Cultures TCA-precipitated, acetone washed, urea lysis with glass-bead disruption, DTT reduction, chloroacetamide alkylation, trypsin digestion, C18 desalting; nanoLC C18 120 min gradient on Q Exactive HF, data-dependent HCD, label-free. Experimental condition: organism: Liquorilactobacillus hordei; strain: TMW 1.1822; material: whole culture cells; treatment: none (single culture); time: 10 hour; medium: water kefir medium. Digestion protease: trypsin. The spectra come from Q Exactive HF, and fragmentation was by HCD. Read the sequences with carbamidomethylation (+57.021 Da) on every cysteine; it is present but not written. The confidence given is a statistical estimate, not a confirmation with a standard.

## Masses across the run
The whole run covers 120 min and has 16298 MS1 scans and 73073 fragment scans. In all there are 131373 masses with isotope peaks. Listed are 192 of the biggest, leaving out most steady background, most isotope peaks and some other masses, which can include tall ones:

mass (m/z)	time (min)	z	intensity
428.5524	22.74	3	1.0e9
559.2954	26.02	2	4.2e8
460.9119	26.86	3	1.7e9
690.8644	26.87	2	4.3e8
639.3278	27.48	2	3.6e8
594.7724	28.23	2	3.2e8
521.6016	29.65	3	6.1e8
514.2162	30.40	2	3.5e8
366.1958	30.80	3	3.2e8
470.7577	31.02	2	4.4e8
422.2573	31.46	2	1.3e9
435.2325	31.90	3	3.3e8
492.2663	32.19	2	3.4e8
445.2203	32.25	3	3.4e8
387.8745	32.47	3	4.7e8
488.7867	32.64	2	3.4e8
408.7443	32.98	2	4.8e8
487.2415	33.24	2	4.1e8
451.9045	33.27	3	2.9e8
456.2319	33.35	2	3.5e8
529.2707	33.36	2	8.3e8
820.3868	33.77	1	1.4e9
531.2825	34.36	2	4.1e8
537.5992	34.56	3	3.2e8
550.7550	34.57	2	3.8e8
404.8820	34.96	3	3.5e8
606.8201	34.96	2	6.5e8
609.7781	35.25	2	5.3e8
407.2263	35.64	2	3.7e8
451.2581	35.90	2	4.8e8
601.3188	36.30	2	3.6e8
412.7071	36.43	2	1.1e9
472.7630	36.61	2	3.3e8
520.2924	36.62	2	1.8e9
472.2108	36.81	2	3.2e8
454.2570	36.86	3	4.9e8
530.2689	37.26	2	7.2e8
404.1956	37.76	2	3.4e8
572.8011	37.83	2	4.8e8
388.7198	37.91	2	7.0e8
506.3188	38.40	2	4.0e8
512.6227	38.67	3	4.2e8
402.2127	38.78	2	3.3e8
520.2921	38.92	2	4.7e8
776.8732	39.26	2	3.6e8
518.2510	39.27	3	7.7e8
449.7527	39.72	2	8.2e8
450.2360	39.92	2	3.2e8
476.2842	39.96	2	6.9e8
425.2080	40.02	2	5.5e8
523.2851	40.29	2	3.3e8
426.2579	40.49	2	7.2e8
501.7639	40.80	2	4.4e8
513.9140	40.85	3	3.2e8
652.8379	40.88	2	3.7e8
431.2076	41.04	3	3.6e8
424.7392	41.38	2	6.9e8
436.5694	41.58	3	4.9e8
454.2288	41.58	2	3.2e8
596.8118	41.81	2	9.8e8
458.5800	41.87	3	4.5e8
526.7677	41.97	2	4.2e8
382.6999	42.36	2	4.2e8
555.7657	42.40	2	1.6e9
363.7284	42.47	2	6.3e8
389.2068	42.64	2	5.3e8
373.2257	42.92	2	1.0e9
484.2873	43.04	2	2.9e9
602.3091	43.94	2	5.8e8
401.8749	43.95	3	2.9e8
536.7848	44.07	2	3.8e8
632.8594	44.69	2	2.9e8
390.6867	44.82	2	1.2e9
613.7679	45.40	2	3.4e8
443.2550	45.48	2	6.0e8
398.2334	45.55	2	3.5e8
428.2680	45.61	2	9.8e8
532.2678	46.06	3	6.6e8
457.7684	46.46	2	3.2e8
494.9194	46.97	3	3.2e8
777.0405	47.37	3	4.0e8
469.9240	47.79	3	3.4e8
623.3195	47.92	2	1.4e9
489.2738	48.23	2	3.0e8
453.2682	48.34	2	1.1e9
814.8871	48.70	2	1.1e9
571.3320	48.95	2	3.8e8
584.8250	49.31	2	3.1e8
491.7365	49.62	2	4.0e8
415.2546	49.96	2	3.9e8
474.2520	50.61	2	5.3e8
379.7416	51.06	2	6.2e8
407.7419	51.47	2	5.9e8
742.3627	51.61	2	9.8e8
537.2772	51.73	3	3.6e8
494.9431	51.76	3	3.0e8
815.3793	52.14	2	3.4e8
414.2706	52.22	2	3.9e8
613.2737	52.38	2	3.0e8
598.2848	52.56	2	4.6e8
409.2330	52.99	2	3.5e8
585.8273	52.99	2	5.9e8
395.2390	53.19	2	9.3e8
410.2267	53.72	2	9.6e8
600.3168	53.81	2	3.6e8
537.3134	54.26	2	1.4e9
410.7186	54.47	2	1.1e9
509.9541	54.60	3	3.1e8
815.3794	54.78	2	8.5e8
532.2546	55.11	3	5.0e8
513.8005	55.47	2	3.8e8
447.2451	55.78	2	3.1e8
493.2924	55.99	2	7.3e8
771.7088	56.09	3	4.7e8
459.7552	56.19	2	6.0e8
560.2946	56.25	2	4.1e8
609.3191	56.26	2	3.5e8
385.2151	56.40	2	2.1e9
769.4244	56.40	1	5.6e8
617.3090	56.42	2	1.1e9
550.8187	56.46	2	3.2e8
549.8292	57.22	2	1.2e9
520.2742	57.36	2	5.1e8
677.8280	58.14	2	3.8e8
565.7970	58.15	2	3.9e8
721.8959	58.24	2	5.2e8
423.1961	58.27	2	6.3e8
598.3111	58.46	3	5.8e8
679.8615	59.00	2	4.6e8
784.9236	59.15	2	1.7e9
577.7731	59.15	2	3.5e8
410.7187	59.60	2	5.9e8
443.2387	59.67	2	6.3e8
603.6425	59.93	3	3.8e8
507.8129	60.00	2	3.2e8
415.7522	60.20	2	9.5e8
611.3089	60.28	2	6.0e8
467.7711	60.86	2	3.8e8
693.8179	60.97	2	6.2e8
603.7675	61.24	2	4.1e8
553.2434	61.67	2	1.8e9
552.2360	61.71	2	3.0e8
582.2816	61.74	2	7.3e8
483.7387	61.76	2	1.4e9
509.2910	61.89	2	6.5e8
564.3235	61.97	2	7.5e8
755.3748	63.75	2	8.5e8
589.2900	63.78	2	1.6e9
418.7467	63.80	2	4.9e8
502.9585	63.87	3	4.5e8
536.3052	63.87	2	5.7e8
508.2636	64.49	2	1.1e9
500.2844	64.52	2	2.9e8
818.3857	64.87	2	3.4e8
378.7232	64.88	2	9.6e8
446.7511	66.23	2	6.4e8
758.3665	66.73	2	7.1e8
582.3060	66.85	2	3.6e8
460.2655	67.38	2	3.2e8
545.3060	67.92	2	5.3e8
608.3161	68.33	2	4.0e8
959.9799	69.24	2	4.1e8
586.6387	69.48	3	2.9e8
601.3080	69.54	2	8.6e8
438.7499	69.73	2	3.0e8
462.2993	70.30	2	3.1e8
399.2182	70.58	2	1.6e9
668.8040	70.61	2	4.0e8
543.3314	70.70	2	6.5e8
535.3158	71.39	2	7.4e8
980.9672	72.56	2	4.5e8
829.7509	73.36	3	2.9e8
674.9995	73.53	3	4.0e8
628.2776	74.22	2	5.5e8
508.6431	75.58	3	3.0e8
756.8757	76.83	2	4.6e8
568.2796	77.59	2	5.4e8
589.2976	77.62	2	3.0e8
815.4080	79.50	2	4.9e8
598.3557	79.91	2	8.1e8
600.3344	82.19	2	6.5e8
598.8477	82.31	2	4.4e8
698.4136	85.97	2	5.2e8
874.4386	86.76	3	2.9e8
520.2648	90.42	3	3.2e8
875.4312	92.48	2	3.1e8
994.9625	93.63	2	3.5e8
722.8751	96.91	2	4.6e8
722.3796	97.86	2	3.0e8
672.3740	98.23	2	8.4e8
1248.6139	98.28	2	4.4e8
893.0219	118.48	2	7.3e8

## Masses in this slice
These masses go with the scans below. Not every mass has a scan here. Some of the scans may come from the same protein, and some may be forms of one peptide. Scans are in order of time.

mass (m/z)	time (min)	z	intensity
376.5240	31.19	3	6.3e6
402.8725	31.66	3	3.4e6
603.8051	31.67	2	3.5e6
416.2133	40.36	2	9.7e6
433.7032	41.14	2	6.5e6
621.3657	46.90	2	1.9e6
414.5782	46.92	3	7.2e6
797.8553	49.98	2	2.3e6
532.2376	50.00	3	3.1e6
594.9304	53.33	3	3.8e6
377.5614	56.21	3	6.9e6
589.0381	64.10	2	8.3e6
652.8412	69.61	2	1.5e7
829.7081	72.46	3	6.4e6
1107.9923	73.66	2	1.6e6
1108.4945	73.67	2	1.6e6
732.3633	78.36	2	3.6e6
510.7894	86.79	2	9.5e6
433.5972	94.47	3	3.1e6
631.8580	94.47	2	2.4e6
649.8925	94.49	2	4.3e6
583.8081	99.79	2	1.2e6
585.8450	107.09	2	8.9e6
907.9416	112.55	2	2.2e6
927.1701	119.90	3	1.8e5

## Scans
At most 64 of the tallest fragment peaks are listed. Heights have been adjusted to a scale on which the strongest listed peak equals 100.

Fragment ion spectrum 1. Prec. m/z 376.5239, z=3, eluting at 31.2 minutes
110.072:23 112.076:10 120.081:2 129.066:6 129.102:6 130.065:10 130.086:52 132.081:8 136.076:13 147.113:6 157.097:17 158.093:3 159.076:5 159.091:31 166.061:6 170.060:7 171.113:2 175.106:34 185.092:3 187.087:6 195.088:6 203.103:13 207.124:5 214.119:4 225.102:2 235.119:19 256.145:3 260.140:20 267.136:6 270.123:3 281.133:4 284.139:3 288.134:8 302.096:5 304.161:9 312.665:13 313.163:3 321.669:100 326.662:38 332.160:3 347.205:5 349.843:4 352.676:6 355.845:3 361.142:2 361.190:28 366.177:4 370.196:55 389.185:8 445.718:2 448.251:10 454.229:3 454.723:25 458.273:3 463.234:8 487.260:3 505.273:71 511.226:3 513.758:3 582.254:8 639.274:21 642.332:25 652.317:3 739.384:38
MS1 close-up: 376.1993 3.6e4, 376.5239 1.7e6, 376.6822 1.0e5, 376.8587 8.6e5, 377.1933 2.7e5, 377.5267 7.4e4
Candidates, best first:
- TTWPHGTATR (confidence 99%)
Explained peaks: 110.072 is imm(H) | 158.093 is y1-NH3 | 159.076 is int(GT) | 159.091 is imm(W) | 175.106 is a2 | 185.092 is b2-H2O | 195.088 is int(HG) | 203.103 is b2 | 207.124 is int(PH-CO) | 235.119 is int(PH) | 256.145 is int(WP-CO) | 260.140 is int(TW-CO) | 270.123 is int(TW-H2O) | 284.139 is int(WP) | 288.134 is int(TW) | 312.665 is y6-H2O^2+ | 321.669 is y6^2+ | 347.205 is y3 | 361.190 is a3 | 370.196 is y7^2+ | 389.185 is b3 | 448.251 is y4 | 454.229 is y8-H2O^2+ | 454.723 is y8-NH3^2+ | 463.234 is y8^2+ | 487.260 is y5-H2O | 505.273 is y5 | 513.758 is y9^2+ | 642.332 is y6 | 739.384 is y7

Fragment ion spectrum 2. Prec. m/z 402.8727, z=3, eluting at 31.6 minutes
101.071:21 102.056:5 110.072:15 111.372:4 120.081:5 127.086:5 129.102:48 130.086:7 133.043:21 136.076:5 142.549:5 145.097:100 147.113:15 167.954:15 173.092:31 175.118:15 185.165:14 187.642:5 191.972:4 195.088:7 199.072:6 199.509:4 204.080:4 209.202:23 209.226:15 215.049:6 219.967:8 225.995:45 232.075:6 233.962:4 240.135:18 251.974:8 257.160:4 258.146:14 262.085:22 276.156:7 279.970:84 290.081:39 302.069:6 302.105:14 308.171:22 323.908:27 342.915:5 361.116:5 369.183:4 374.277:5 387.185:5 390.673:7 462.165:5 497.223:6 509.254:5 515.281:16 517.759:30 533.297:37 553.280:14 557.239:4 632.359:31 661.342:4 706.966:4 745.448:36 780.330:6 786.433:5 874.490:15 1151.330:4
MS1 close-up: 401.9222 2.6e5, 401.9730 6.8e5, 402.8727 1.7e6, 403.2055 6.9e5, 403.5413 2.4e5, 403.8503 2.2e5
Candidates, best first:
- TACELVEKEK (confidence 99%)
Explained peaks: 102.056 is imm(E) | 129.102 is y1-H2O | 130.086 is y1-NH3 | 133.043 is imm(C(cam)) | 145.097 is a2 | 147.113 is y1 | 173.092 is b2 | 258.146 is y2-H2O | 276.156 is y2 | 308.171 is y5-NH3^2+ | 361.116 is int(ACE) | 387.185 is int(EKE) | 462.165 is b4 | 509.254 is y8-NH3^2+ | 515.281 is y4-H2O | 517.759 is y8^2+ | 533.297 is y4 | 553.280 is y9^2+ | 557.239 is b5-H2O | 632.359 is y5 | 745.448 is y6 | 874.490 is y7

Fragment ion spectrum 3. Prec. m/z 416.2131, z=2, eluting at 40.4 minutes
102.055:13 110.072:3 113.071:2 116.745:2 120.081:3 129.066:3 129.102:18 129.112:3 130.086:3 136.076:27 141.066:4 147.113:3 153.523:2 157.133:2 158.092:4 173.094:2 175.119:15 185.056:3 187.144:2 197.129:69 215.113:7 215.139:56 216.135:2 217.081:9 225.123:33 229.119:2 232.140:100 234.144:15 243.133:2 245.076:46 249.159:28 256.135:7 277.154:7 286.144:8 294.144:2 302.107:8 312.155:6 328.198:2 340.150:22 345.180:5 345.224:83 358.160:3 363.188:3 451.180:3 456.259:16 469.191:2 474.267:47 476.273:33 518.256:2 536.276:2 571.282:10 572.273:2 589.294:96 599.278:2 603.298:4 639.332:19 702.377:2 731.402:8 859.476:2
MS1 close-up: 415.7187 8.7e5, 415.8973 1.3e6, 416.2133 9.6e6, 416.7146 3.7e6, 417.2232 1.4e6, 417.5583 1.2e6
Candidates, best first:
- ELDEIGR (confidence 99%)
Explained peaks: 102.055 is a1 | 129.112 is imm(R) | 158.092 is y1-NH3 | 175.119 is y1 | 215.113 is y2-NH3 | 215.139 is a2 | 217.081 is int(DE-CO) | 225.123 is b2-H2O | 229.119 is int(LD) | 232.140 is y2 | 243.133 is b2 | 245.076 is int(DE) | 286.144 is y5-H2O^2+ | 328.198 is y3-NH3 | 340.150 is b3-H2O | 345.224 is y3 | 358.160 is b3 | 456.259 is y4-H2O | 469.191 is b4-H2O | 474.267 is y4 | 571.282 is y5-H2O | 589.294 is y5 | 702.377 is y6

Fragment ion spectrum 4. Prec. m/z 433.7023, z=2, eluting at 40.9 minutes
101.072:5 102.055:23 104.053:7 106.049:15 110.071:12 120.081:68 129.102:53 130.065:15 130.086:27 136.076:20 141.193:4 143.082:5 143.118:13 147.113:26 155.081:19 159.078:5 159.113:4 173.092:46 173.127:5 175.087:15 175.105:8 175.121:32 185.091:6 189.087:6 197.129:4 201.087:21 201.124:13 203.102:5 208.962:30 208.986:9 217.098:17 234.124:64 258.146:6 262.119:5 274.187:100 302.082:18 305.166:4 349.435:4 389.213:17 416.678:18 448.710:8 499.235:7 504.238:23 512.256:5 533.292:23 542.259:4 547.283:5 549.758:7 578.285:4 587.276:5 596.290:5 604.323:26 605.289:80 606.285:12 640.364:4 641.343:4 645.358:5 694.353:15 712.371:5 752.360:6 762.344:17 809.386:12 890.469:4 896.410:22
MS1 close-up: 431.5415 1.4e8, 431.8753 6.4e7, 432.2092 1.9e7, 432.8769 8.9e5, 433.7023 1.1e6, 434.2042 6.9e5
Candidates, best first:
- NFTDDVR (confidence 99%)
Explained peaks: 120.081 is imm(F) | 175.121 is y1 | 234.124 is a2 | 262.119 is b2 | 274.187 is y2 | 389.213 is y3 | 504.238 is y4 | 587.276 is y5-H2O | 605.289 is y5 | 752.360 is y6

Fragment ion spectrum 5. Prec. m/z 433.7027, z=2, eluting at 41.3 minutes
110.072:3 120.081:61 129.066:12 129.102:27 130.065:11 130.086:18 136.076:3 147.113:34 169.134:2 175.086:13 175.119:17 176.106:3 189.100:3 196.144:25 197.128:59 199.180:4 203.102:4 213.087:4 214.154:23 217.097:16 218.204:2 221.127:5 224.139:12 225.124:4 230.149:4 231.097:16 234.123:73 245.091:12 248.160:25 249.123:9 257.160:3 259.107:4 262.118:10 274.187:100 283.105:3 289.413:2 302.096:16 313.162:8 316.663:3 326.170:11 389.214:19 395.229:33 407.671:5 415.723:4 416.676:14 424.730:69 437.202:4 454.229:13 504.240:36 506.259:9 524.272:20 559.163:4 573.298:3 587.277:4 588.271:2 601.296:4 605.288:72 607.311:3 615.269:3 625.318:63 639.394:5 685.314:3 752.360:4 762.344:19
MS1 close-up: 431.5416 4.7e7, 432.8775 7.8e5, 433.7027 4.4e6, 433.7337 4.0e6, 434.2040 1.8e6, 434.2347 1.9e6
Same precursor as scan 4 and at about the same time. Recurring here: scan 4's b2, y1, y2, y3, y4, y5 and y6.
Candidates, best first:
- NFTDDVR (confidence 99%)
Explained peaks: 120.081 is imm(F) | 175.119 is y1 | 234.123 is a2 | 245.091 is b2-NH3 | 257.160 is y2-NH3 | 262.118 is b2 | 274.187 is y2 | 389.214 is y3 | 504.240 is y4 | 587.277 is y5-H2O | 605.288 is y5 | 752.360 is y6

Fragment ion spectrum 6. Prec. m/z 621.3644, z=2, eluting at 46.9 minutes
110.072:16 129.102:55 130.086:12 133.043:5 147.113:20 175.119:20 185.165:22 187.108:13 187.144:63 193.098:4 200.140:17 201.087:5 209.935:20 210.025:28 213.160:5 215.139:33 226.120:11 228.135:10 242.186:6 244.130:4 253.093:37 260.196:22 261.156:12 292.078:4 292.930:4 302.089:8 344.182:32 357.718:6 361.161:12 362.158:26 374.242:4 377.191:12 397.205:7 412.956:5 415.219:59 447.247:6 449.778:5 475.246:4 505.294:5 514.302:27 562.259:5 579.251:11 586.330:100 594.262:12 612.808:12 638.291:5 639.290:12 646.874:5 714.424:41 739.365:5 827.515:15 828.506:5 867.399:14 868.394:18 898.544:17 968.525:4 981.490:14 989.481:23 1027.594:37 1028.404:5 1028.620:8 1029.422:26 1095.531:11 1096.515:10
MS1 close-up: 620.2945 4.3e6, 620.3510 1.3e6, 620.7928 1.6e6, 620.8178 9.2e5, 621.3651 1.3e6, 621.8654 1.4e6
Candidates, best first:
- TIEAIKPGISGR (confidence 99%)
Explained peaks: 175.119 is y1 | 187.144 is a2 | 201.087 is int(EA) | 215.139 is b2 | 242.186 is int(IK) | 344.182 is b3 | 357.718 is y7^2+ | 397.205 is b4-H2O | 415.219 is b4 | 449.778 is y9^2+ | 505.294 is y10-H2O^2+ | 514.302 is y10^2+ | 586.330 is y6 | 714.424 is y7 | 827.515 is y8 | 898.544 is y9 | 1027.594 is y10

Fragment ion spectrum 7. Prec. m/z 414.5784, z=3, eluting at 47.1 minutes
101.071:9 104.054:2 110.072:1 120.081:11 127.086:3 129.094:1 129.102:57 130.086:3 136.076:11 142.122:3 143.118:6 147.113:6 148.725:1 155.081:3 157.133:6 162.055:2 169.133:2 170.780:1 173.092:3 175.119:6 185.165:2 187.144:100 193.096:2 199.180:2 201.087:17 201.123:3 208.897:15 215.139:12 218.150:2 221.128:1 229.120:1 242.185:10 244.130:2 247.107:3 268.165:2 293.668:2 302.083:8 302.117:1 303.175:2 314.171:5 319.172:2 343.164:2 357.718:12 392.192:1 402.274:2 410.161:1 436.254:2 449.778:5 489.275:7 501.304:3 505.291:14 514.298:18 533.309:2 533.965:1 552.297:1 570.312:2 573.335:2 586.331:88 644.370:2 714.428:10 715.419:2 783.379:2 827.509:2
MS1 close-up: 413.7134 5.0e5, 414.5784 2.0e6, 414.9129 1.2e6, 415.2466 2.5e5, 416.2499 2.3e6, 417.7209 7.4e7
The same neutral mass as scan 6, at another charge and at about the same time. Shared peaks include scan 6's b2, y1, y6, y7, y7^2+, y8, y9^2+ and y10^2+.
Candidates, best first:
- TIEAIKPGISGR (confidence 99%)
Explained peaks: 127.086 is int(PG-CO) | 155.081 is int(PG) | 173.092 is int(EA-CO) | 175.119 is y1 | 187.144 is a2 | 201.087 is int(EA) | 201.123 is int(IS) | 215.139 is b2 | 242.185 is int(IK) | 268.165 is int(PGI) | 293.668 is y6^2+ | 314.171 is int(IEA) | 319.172 is y3 | 357.718 is y7^2+ | 449.778 is y9^2+ | 489.275 is y5 | 505.291 is y10-H2O^2+ | 514.298 is y10^2+ | 586.331 is y6 | 714.428 is y7 | 827.509 is y8

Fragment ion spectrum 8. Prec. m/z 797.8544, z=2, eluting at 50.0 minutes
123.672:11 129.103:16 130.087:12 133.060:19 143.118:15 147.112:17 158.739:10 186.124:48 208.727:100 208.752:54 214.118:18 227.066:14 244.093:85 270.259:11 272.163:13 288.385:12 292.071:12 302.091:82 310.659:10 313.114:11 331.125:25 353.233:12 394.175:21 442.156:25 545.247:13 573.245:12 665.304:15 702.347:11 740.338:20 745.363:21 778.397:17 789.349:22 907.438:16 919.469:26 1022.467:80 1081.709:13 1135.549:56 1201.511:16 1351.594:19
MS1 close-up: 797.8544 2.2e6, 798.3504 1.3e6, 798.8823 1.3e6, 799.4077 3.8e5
Candidates, best first:
- DQSEIDEIRDSCK (confidence 99%)
Explained peaks: 129.103 is y1-H2O | 130.087 is y1-NH3 | 147.112 is y1 | 227.066 is b2-NH3 | 244.093 is b2 | 313.114 is b3-H2O | 331.125 is b3 | 394.175 is y3 | 442.156 is b4-H2O | 573.245 is b5 | 665.304 is y5 | 740.338 is y12^2+ | 778.397 is y6 | 789.349 is p-NH3^2+ | 907.438 is y7 | 1022.467 is y8 | 1135.549 is y9 | 1201.511 is b10 | 1351.594 is y11

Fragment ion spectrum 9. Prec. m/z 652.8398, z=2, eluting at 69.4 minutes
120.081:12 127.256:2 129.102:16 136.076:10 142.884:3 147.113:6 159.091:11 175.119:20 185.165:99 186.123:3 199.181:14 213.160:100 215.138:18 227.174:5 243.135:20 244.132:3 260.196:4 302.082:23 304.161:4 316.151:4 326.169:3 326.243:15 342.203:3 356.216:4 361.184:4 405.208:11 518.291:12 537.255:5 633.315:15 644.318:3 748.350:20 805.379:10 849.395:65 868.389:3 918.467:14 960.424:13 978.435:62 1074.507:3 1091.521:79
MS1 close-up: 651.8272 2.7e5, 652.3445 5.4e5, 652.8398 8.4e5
Candidates, best first:
- VLLETDDLTER with an M+1 precursor (confidence 99%)
Explained peaks: 175.119 is y1 | 185.165 is a2 | 199.181 is int(LL-CO) | 213.160 is b2 | 215.138 is int(LT) | 227.174 is int(LL) | 243.135 is int(LE) | 304.161 is y2 | 326.243 is b3 | 356.216 is int(LLE) | 405.208 is y3 | 518.291 is y4 | 537.255 is y9-H2O^2+ | 633.315 is y5 | 748.350 is y6 | 849.395 is y7 | 960.424 is y8-H2O | 978.435 is y8 | 1091.521 is y9

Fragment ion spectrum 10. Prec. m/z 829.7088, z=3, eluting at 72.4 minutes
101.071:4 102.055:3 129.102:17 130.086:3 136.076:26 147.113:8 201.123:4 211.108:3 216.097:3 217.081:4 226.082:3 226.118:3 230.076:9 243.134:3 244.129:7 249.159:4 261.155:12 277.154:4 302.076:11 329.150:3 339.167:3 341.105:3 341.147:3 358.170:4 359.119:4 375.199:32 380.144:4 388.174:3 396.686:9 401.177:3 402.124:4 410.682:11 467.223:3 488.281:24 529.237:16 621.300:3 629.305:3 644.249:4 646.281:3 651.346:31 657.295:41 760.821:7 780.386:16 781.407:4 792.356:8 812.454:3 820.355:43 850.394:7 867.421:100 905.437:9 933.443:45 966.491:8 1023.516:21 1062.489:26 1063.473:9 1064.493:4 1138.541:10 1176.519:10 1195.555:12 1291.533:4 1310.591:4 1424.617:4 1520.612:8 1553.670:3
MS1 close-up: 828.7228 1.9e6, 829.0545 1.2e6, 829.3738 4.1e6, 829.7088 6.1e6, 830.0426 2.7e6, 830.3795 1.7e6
Candidates, best first:
- DREQQYLENDGDGVSEYLNNK with an M+1 precursor (confidence 99%)
Explained peaks: 101.071 is imm(Q) | 102.055 is imm(E) | 129.102 is y1-H2O | 130.086 is y1-NH3 | 136.076 is imm(Y) | 147.113 is y1 | 217.081 is int(SE) | 230.076 is int(ND) | 243.134 is int(LE) | 244.129 is y2-NH3 | 249.159 is int(YL-CO) | 261.155 is y2 | 277.154 is int(YL) | 329.150 is b5^2+ | 358.170 is y3-NH3 | 359.119 is int(END) | 375.199 is y3 | 380.144 is int(SEY) | 401.177 is b3 | 402.124 is int(NDGD) | 410.682 is b6^2+ | 467.223 is b7^2+ | 488.281 is y4 | 529.237 is b4 | 646.281 is b10^2+ | 651.346 is y5 | 657.295 is b5 | 760.821 is b13^2+ | 780.386 is y6 | 820.355 is b6 | 850.394 is y7-NH3 | 867.421 is y7 | 933.443 is b7 | 966.491 is y8 | 1023.516 is y9 | 1062.489 is b8 | 1138.541 is y10 | 1176.519 is b9 | 1195.555 is y11 | 1291.533 is b10 | 1310.591 is y12 | 1424.617 is y13 | 1520.612 is b13 | 1553.670 is y14

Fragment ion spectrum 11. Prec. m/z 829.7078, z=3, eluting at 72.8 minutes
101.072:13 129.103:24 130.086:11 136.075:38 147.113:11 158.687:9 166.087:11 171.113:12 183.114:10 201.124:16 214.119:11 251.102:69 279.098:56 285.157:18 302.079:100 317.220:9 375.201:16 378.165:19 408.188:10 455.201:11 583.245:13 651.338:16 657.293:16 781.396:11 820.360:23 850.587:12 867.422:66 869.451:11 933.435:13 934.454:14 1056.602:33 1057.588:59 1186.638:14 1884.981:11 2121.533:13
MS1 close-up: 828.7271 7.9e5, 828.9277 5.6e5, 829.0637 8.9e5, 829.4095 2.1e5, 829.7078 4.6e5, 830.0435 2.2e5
Candidates, best first:
- DREQQYLENDGDGVSEYLNNK with an M+1 precursor (confidence 90%)
Explained peaks: 101.072 is imm(Q) | 129.103 is y1-H2O | 130.086 is y1-NH3 | 136.075 is imm(Y) | 147.113 is y1 | 375.201 is y3 | 651.338 is y5 | 657.293 is b5 | 820.360 is b6 | 867.422 is y7 | 933.435 is b7

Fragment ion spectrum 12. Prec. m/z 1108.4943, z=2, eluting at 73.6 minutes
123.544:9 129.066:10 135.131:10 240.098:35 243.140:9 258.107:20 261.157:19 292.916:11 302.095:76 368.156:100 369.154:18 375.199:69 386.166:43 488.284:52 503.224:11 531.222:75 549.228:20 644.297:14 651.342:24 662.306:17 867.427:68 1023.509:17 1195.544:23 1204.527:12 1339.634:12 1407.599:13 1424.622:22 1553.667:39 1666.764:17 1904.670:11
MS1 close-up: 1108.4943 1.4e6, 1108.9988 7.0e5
Candidates, best first:
- EQQYLENDGDGVSEYLNNK with an M+1 precursor (confidence 99%)
Explained peaks: 240.098 is b2-H2O | 258.107 is b2 | 261.157 is y2 | 368.156 is b3-H2O | 375.199 is y3 | 386.166 is b3 | 488.284 is y4 | 531.222 is b4-H2O | 549.228 is b4 | 644.297 is b5-H2O | 651.342 is y5 | 662.306 is b5 | 867.427 is y7 | 1023.509 is y9 | 1195.544 is y11 | 1407.599 is y13-NH3 | 1424.622 is y13 | 1553.667 is y14 | 1666.764 is y15

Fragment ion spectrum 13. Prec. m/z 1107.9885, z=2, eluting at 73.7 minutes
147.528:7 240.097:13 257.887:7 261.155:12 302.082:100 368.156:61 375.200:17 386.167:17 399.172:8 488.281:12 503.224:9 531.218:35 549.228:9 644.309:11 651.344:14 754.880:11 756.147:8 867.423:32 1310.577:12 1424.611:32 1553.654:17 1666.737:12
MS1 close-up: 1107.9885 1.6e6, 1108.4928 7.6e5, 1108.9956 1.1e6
Candidates, best first:
- EQQYLENDGDGVSEYLNNK (confidence 99%)
Explained peaks: 240.097 is b2-H2O | 261.155 is y2 | 368.156 is b3-H2O | 375.200 is y3 | 386.167 is b3 | 488.281 is y4 | 531.218 is b4-H2O | 549.228 is b4 | 644.309 is b5-H2O | 651.344 is y5 | 867.423 is y7 | 1310.577 is y12 | 1424.611 is y13 | 1553.654 is y14 | 1666.737 is y15

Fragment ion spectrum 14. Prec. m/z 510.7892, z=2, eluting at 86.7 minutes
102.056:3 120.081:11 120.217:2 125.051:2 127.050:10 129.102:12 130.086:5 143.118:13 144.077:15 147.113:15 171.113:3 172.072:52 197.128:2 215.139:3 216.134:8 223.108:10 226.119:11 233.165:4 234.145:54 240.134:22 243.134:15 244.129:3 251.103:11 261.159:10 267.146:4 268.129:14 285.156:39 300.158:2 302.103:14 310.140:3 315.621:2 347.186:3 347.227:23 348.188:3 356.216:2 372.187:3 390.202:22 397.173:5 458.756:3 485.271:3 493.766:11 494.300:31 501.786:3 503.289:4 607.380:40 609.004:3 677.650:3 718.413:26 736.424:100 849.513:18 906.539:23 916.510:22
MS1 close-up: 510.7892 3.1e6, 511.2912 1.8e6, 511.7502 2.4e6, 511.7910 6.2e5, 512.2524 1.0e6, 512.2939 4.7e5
Candidates, best first:
- NGLELFISK (confidence 99%)
Explained peaks: 102.056 is imm(E) | 120.081 is imm(F) | 129.102 is y1-H2O | 130.086 is y1-NH3 | 143.118 is int(GL-CO) | 144.077 is a2 | 147.113 is y1 | 171.113 is int(GL) | 172.072 is b2 | 215.139 is int(LE-CO) | 216.134 is y2-H2O | 233.165 is int(LF-CO) | 234.145 is y2 | 243.134 is int(LE) | 261.159 is int(LF) | 267.146 is b3-H2O | 268.129 is b3-NH3 | 285.156 is b3 | 300.158 is int(GLE) | 347.227 is y3 | 356.216 is int(LEL) | 390.202 is int(ELF) | 397.173 is b4-NH3 | 494.300 is y4 | 501.786 is p-H2O^2+ | 503.289 is int(LELF) | 607.380 is y5 | 718.413 is y6-H2O | 736.424 is y6 | 849.513 is y7 | 906.539 is y8

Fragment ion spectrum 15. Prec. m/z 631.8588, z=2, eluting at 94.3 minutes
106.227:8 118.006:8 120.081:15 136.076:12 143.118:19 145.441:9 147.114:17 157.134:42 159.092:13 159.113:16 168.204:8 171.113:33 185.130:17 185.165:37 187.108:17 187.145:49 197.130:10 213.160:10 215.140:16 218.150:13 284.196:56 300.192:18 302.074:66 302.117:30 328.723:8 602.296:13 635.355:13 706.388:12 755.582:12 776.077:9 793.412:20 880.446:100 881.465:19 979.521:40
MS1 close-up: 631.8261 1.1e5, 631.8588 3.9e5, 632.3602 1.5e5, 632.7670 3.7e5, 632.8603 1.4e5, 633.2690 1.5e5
Candidates, best first:
- GILVSSAFELAR (confidence 99%)
Explained peaks: 120.081 is imm(F) | 143.118 is a2 | 171.113 is b2 | 284.196 is b3 | 300.192 is int(LVS) | 635.355 is y5 | 706.388 is y6 | 793.412 is y7 | 880.446 is y8 | 979.521 is y9

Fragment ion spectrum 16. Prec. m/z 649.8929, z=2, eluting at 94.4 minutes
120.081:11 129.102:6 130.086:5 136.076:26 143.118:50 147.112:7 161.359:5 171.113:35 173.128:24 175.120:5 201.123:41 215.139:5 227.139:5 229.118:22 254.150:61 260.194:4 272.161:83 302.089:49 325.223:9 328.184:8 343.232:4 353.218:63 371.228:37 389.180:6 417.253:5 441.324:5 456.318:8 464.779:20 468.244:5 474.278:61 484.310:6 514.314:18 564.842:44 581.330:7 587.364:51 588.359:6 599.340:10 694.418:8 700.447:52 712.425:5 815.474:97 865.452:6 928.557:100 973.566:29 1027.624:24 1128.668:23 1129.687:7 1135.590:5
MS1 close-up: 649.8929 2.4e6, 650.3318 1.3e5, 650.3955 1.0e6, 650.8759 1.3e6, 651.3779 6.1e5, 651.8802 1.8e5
Candidates, best first:
- GITVLDLLGNRK (confidence 99%)
Explained peaks: 129.102 is y1-H2O | 130.086 is y1-NH3 | 143.118 is a2 | 147.112 is y1 | 171.113 is b2 | 173.128 is int(TV-CO) | 201.123 is int(TV) | 215.139 is int(IT) | 229.118 is int(LD) | 254.150 is b3-H2O | 272.161 is b3 | 328.184 is int(VLD) | 343.232 is a4 | 353.218 is b4-H2O | 371.228 is b4 | 417.253 is y3 | 456.318 is a5 | 464.779 is y8^2+ | 474.278 is y4 | 484.310 is b5 | 514.314 is y9^2+ | 564.842 is y10^2+ | 581.330 is b6-H2O | 587.364 is y5 | 599.340 is b6 | 694.418 is b7-H2O | 700.447 is y6 | 712.425 is b7 | 815.474 is y7 | 928.557 is y8 | 1027.624 is y9 | 1128.668 is y10

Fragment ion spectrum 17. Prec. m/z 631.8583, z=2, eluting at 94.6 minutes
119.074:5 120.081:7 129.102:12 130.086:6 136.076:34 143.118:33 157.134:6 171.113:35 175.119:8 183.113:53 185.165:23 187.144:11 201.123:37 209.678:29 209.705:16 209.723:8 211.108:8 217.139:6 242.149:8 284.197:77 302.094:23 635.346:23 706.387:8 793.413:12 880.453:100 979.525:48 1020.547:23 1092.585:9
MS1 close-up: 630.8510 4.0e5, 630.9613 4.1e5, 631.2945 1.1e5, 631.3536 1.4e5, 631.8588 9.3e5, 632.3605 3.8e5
Same precursor as scan 15 and at about the same time. Recurring here: that scan's b2, b3, y5, y6, y7, y8 and y9.
Candidates, best first:
- GILVSSAFELAR (confidence 99%)
Explained peaks: 120.081 is imm(F) | 143.118 is a2 | 171.113 is b2 | 175.119 is y1 | 284.197 is b3 | 635.346 is y5 | 706.387 is y6 | 793.413 is y7 | 880.453 is y8 | 979.525 is y9

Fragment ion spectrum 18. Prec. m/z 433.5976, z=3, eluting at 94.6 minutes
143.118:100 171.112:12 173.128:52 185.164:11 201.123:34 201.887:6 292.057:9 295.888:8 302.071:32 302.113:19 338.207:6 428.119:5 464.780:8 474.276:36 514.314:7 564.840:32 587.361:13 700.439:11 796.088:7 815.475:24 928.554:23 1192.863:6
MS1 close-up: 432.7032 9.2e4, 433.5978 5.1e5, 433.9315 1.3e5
Same neutral mass as scan 16, in a different charge state and at about the same time. The peaks in common include that scan's y4, y5, y6, y7, y8, y8^2+, y9^2+ and y10^2+.
Candidates, best first:
- GITVLDLLGNRK (confidence 99%)
Explained peaks: 143.118 is a2 | 171.112 is b2 | 173.128 is int(TV-CO) | 201.123 is int(TV) | 464.780 is y8^2+ | 474.276 is y4 | 514.314 is y9^2+ | 564.840 is y10^2+ | 587.361 is y5 | 700.439 is y6 | 815.475 is y7 | 928.554 is y8

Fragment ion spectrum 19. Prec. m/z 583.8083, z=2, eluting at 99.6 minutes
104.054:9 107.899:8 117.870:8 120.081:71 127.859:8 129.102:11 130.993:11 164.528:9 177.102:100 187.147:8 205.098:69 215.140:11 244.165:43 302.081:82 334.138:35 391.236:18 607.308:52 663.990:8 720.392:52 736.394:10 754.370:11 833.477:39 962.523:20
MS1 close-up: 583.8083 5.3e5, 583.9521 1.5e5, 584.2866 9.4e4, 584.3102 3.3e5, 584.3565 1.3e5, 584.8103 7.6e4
Candidates, best first:
- GFEILTDFPK (confidence 99%)
Explained peaks: 120.081 is imm(F) | 129.102 is y1-H2O | 177.102 is a2 | 205.098 is b2 | 215.140 is int(LT) | 244.165 is y2 | 334.138 is b3 | 391.236 is y3 | 607.308 is y5 | 720.392 is y6 | 833.477 is y7 | 962.523 is y8

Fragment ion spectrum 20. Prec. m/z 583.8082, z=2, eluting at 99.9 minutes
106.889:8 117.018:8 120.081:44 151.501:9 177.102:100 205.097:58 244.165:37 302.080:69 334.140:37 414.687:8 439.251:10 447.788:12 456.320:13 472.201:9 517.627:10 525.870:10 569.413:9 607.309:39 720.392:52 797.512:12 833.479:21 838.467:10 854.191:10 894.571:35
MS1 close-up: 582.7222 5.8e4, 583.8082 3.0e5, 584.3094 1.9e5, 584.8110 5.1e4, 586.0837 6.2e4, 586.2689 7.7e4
Same precursor as scan 19 and at about the same time. Shared peaks include scan 19's b2, b3, y2, y5, y6 and y7.
Candidates, best first:
- GFEILTDFPK (confidence 99%)
Explained peaks: 120.081 is imm(F) | 177.102 is a2 | 205.097 is b2 | 244.165 is y2 | 334.140 is b3 | 607.309 is y5 | 720.392 is y6 | 833.479 is y7

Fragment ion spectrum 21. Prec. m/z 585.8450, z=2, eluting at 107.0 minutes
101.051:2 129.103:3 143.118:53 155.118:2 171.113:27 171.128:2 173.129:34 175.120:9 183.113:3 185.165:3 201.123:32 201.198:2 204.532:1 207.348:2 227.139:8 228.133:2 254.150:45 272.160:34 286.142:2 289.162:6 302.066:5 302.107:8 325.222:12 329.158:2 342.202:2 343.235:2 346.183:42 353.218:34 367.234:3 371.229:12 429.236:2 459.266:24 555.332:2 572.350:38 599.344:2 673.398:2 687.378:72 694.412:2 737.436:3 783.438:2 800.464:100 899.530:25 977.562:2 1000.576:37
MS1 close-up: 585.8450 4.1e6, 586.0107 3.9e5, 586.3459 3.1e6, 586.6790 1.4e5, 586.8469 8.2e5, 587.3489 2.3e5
Relative to scan 18, the neutral mass is about 128.10 Da lighter. Shared peaks include scan 18's b2. Shifted by that mass: scan 18's y4 to 346.183 (y3 here), y5 to 459.266 (y4 here), y6 to 572.350 (y5 here), y7 to 687.378 (y6 here), y8 to 800.464 (y7 here).
Candidates, best first:
- GITVLDLLGNR (confidence 99%)
Explained peaks: 143.118 is a2 | 171.113 is b2 | 173.129 is int(TV-CO) | 175.120 is y1 | 183.113 is int(TV-H2O) | 201.123 is int(TV) | 254.150 is b3-H2O | 272.160 is b3 | 289.162 is y2 | 329.158 is y3-NH3 | 342.202 is int(LDL) | 343.235 is a4 | 346.183 is y3 | 353.218 is b4-H2O | 371.229 is b4 | 429.236 is int(TVLD) | 459.266 is y4 | 572.350 is y5 | 599.344 is b6 | 687.378 is y6 | 694.412 is b7-H2O | 783.438 is y7-NH3 | 800.464 is y7 | 899.530 is y8 | 1000.576 is y9

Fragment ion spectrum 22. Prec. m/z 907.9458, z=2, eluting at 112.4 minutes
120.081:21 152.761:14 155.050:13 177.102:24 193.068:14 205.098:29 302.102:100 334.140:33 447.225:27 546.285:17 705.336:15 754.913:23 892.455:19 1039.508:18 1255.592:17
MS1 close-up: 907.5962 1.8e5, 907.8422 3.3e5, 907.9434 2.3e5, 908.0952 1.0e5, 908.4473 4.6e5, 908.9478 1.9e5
Compared with scan 19, this peptide measures about 648.27 Da heavier. Shared peaks include that scan's b2 and b3. Shifted by that mass: that scan's y2 to 892.455 (y7 here), y3 to 1039.508 (y8 here), y5 to 1255.592 (y10 here).
Candidates, best first:
- GFEILTDFPKDYQEL (confidence 90%)
Explained peaks: 120.081 is imm(F) | 177.102 is a2 | 205.098 is b2 | 334.140 is b3 | 447.225 is b4 | 705.336 is b12-NH3^2+ | 892.455 is y7 | 1039.508 is y8 | 1255.592 is y10

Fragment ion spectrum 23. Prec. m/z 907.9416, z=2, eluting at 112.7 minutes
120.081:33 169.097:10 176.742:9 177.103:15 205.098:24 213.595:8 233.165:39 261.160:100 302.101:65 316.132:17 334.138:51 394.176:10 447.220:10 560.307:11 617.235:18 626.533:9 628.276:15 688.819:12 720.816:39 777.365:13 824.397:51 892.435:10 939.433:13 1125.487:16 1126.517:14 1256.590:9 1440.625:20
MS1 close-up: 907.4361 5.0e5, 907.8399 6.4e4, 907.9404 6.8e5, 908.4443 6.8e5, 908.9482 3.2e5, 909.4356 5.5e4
Same precursor as scan 22 and at about the same time. The peaks in common include scan 22's b2, b3, b4 and y7.
Candidates, best first:
- GFEILTDFPKDYQEL (confidence 90%)
Explained peaks: 120.081 is imm(F) | 177.103 is a2 | 205.098 is b2 | 316.132 is b3-H2O | 334.138 is b3 | 447.220 is b4 | 560.307 is b5 | 777.365 is y6-H2O | 892.435 is y7

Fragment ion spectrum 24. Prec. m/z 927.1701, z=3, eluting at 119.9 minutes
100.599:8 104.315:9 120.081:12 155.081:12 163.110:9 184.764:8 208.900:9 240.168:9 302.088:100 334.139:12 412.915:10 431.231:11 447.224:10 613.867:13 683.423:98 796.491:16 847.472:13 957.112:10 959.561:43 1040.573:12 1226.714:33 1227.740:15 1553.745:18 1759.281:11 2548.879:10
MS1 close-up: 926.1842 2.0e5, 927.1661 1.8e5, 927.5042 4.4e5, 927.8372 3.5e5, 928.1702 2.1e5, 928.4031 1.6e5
Candidates, best first:
- FADIMEPGHIVTIEPGIYIPGIAGIR (confidence 60%)
Explained peaks: 120.081 is imm(F) | 155.081 is int(PG) | 334.139 is b3 | 447.224 is b4 | 613.867 is y12^2+ | 683.423 is y7 | 796.491 is y8 | 959.561 is y9 | 1226.714 is y12 | 1553.745 is b14

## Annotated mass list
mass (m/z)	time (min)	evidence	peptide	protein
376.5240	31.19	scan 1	TTWPHGTATR	Xaa-Pro dipeptidase (A0A3Q8CYN7)
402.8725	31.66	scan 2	TACELVEKEK	Xaa-Pro dipeptidase (A0A3Q8CYN7)
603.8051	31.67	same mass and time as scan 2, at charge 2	TACELVEKEK	Xaa-Pro dipeptidase (A0A3Q8CYN7)
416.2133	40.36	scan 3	ELDEIGR	Xaa-Pro dipeptidase (A0A3Q8CYN7)
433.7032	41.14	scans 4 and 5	NFTDDVR	mecA
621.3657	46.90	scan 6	TIEAIKPGISGR	Xaa-Pro dipeptidase (A0A3Q8CYN7)
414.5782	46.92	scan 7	TIEAIKPGISGR	Xaa-Pro dipeptidase (A0A3Q8CYN7)
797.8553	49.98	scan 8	DQSEIDEIRDSCK	Xaa-Pro dipeptidase (A0A3Q8CYN7)
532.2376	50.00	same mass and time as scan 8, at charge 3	DQSEIDEIRDSCK	Xaa-Pro dipeptidase (A0A3Q8CYN7)
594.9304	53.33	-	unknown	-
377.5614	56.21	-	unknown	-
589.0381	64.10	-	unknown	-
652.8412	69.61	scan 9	VLLETDDLTER with an M+1 precursor	mecA
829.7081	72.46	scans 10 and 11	DREQQYLENDGDGVSEYLNNK with an M+1 precursor	mecA
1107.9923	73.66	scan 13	EQQYLENDGDGVSEYLNNK	mecA
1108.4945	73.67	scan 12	EQQYLENDGDGVSEYLNNK with an M+1 precursor	mecA
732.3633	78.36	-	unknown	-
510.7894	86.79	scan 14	NGLELFISK	mecA
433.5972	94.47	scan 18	GITVLDLLGNRK	mecA
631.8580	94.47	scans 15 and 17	GILVSSAFELAR	mecA
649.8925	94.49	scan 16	GITVLDLLGNRK	mecA
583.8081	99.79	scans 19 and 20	GFEILTDFPK	Xaa-Pro dipeptidase (A0A3Q8CYN7)
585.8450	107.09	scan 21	GITVLDLLGNR	mecA
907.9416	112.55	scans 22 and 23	GFEILTDFPKDYQEL	Xaa-Pro dipeptidase (A0A3Q8CYN7)
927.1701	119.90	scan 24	FADIMEPGHIVTIEPGIYIPGIAGIR (uncertain)	Xaa-Pro dipeptidase (A0A3Q8CYN7), if the peptide is right

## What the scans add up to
- Scans 1, 2, 3, 6, 7, 8, 19, 20, 22 and 23: 7 peptides of Xaa-Pro dipeptidase (BSQ49_06850, A0A3Q8CYN7, Liquorilactobacillus hordei). These scans cover residues 79-88, 129-141, 191-200, 251-269 and 339-353 of its 353 residues. Scan 24 may belong here too.
- Scans 4, 5, 9, 10, 11, 12, 13, 14, 15, 16, 17, 18 and 21: 8 peptides of Adapter protein MecA (mecA, A0A3Q8CJY5, Liquorilactobacillus hordei). These scans cover residues 13-35, 69-77, 117-123, 152-172 and 255-266 of its 270 residues.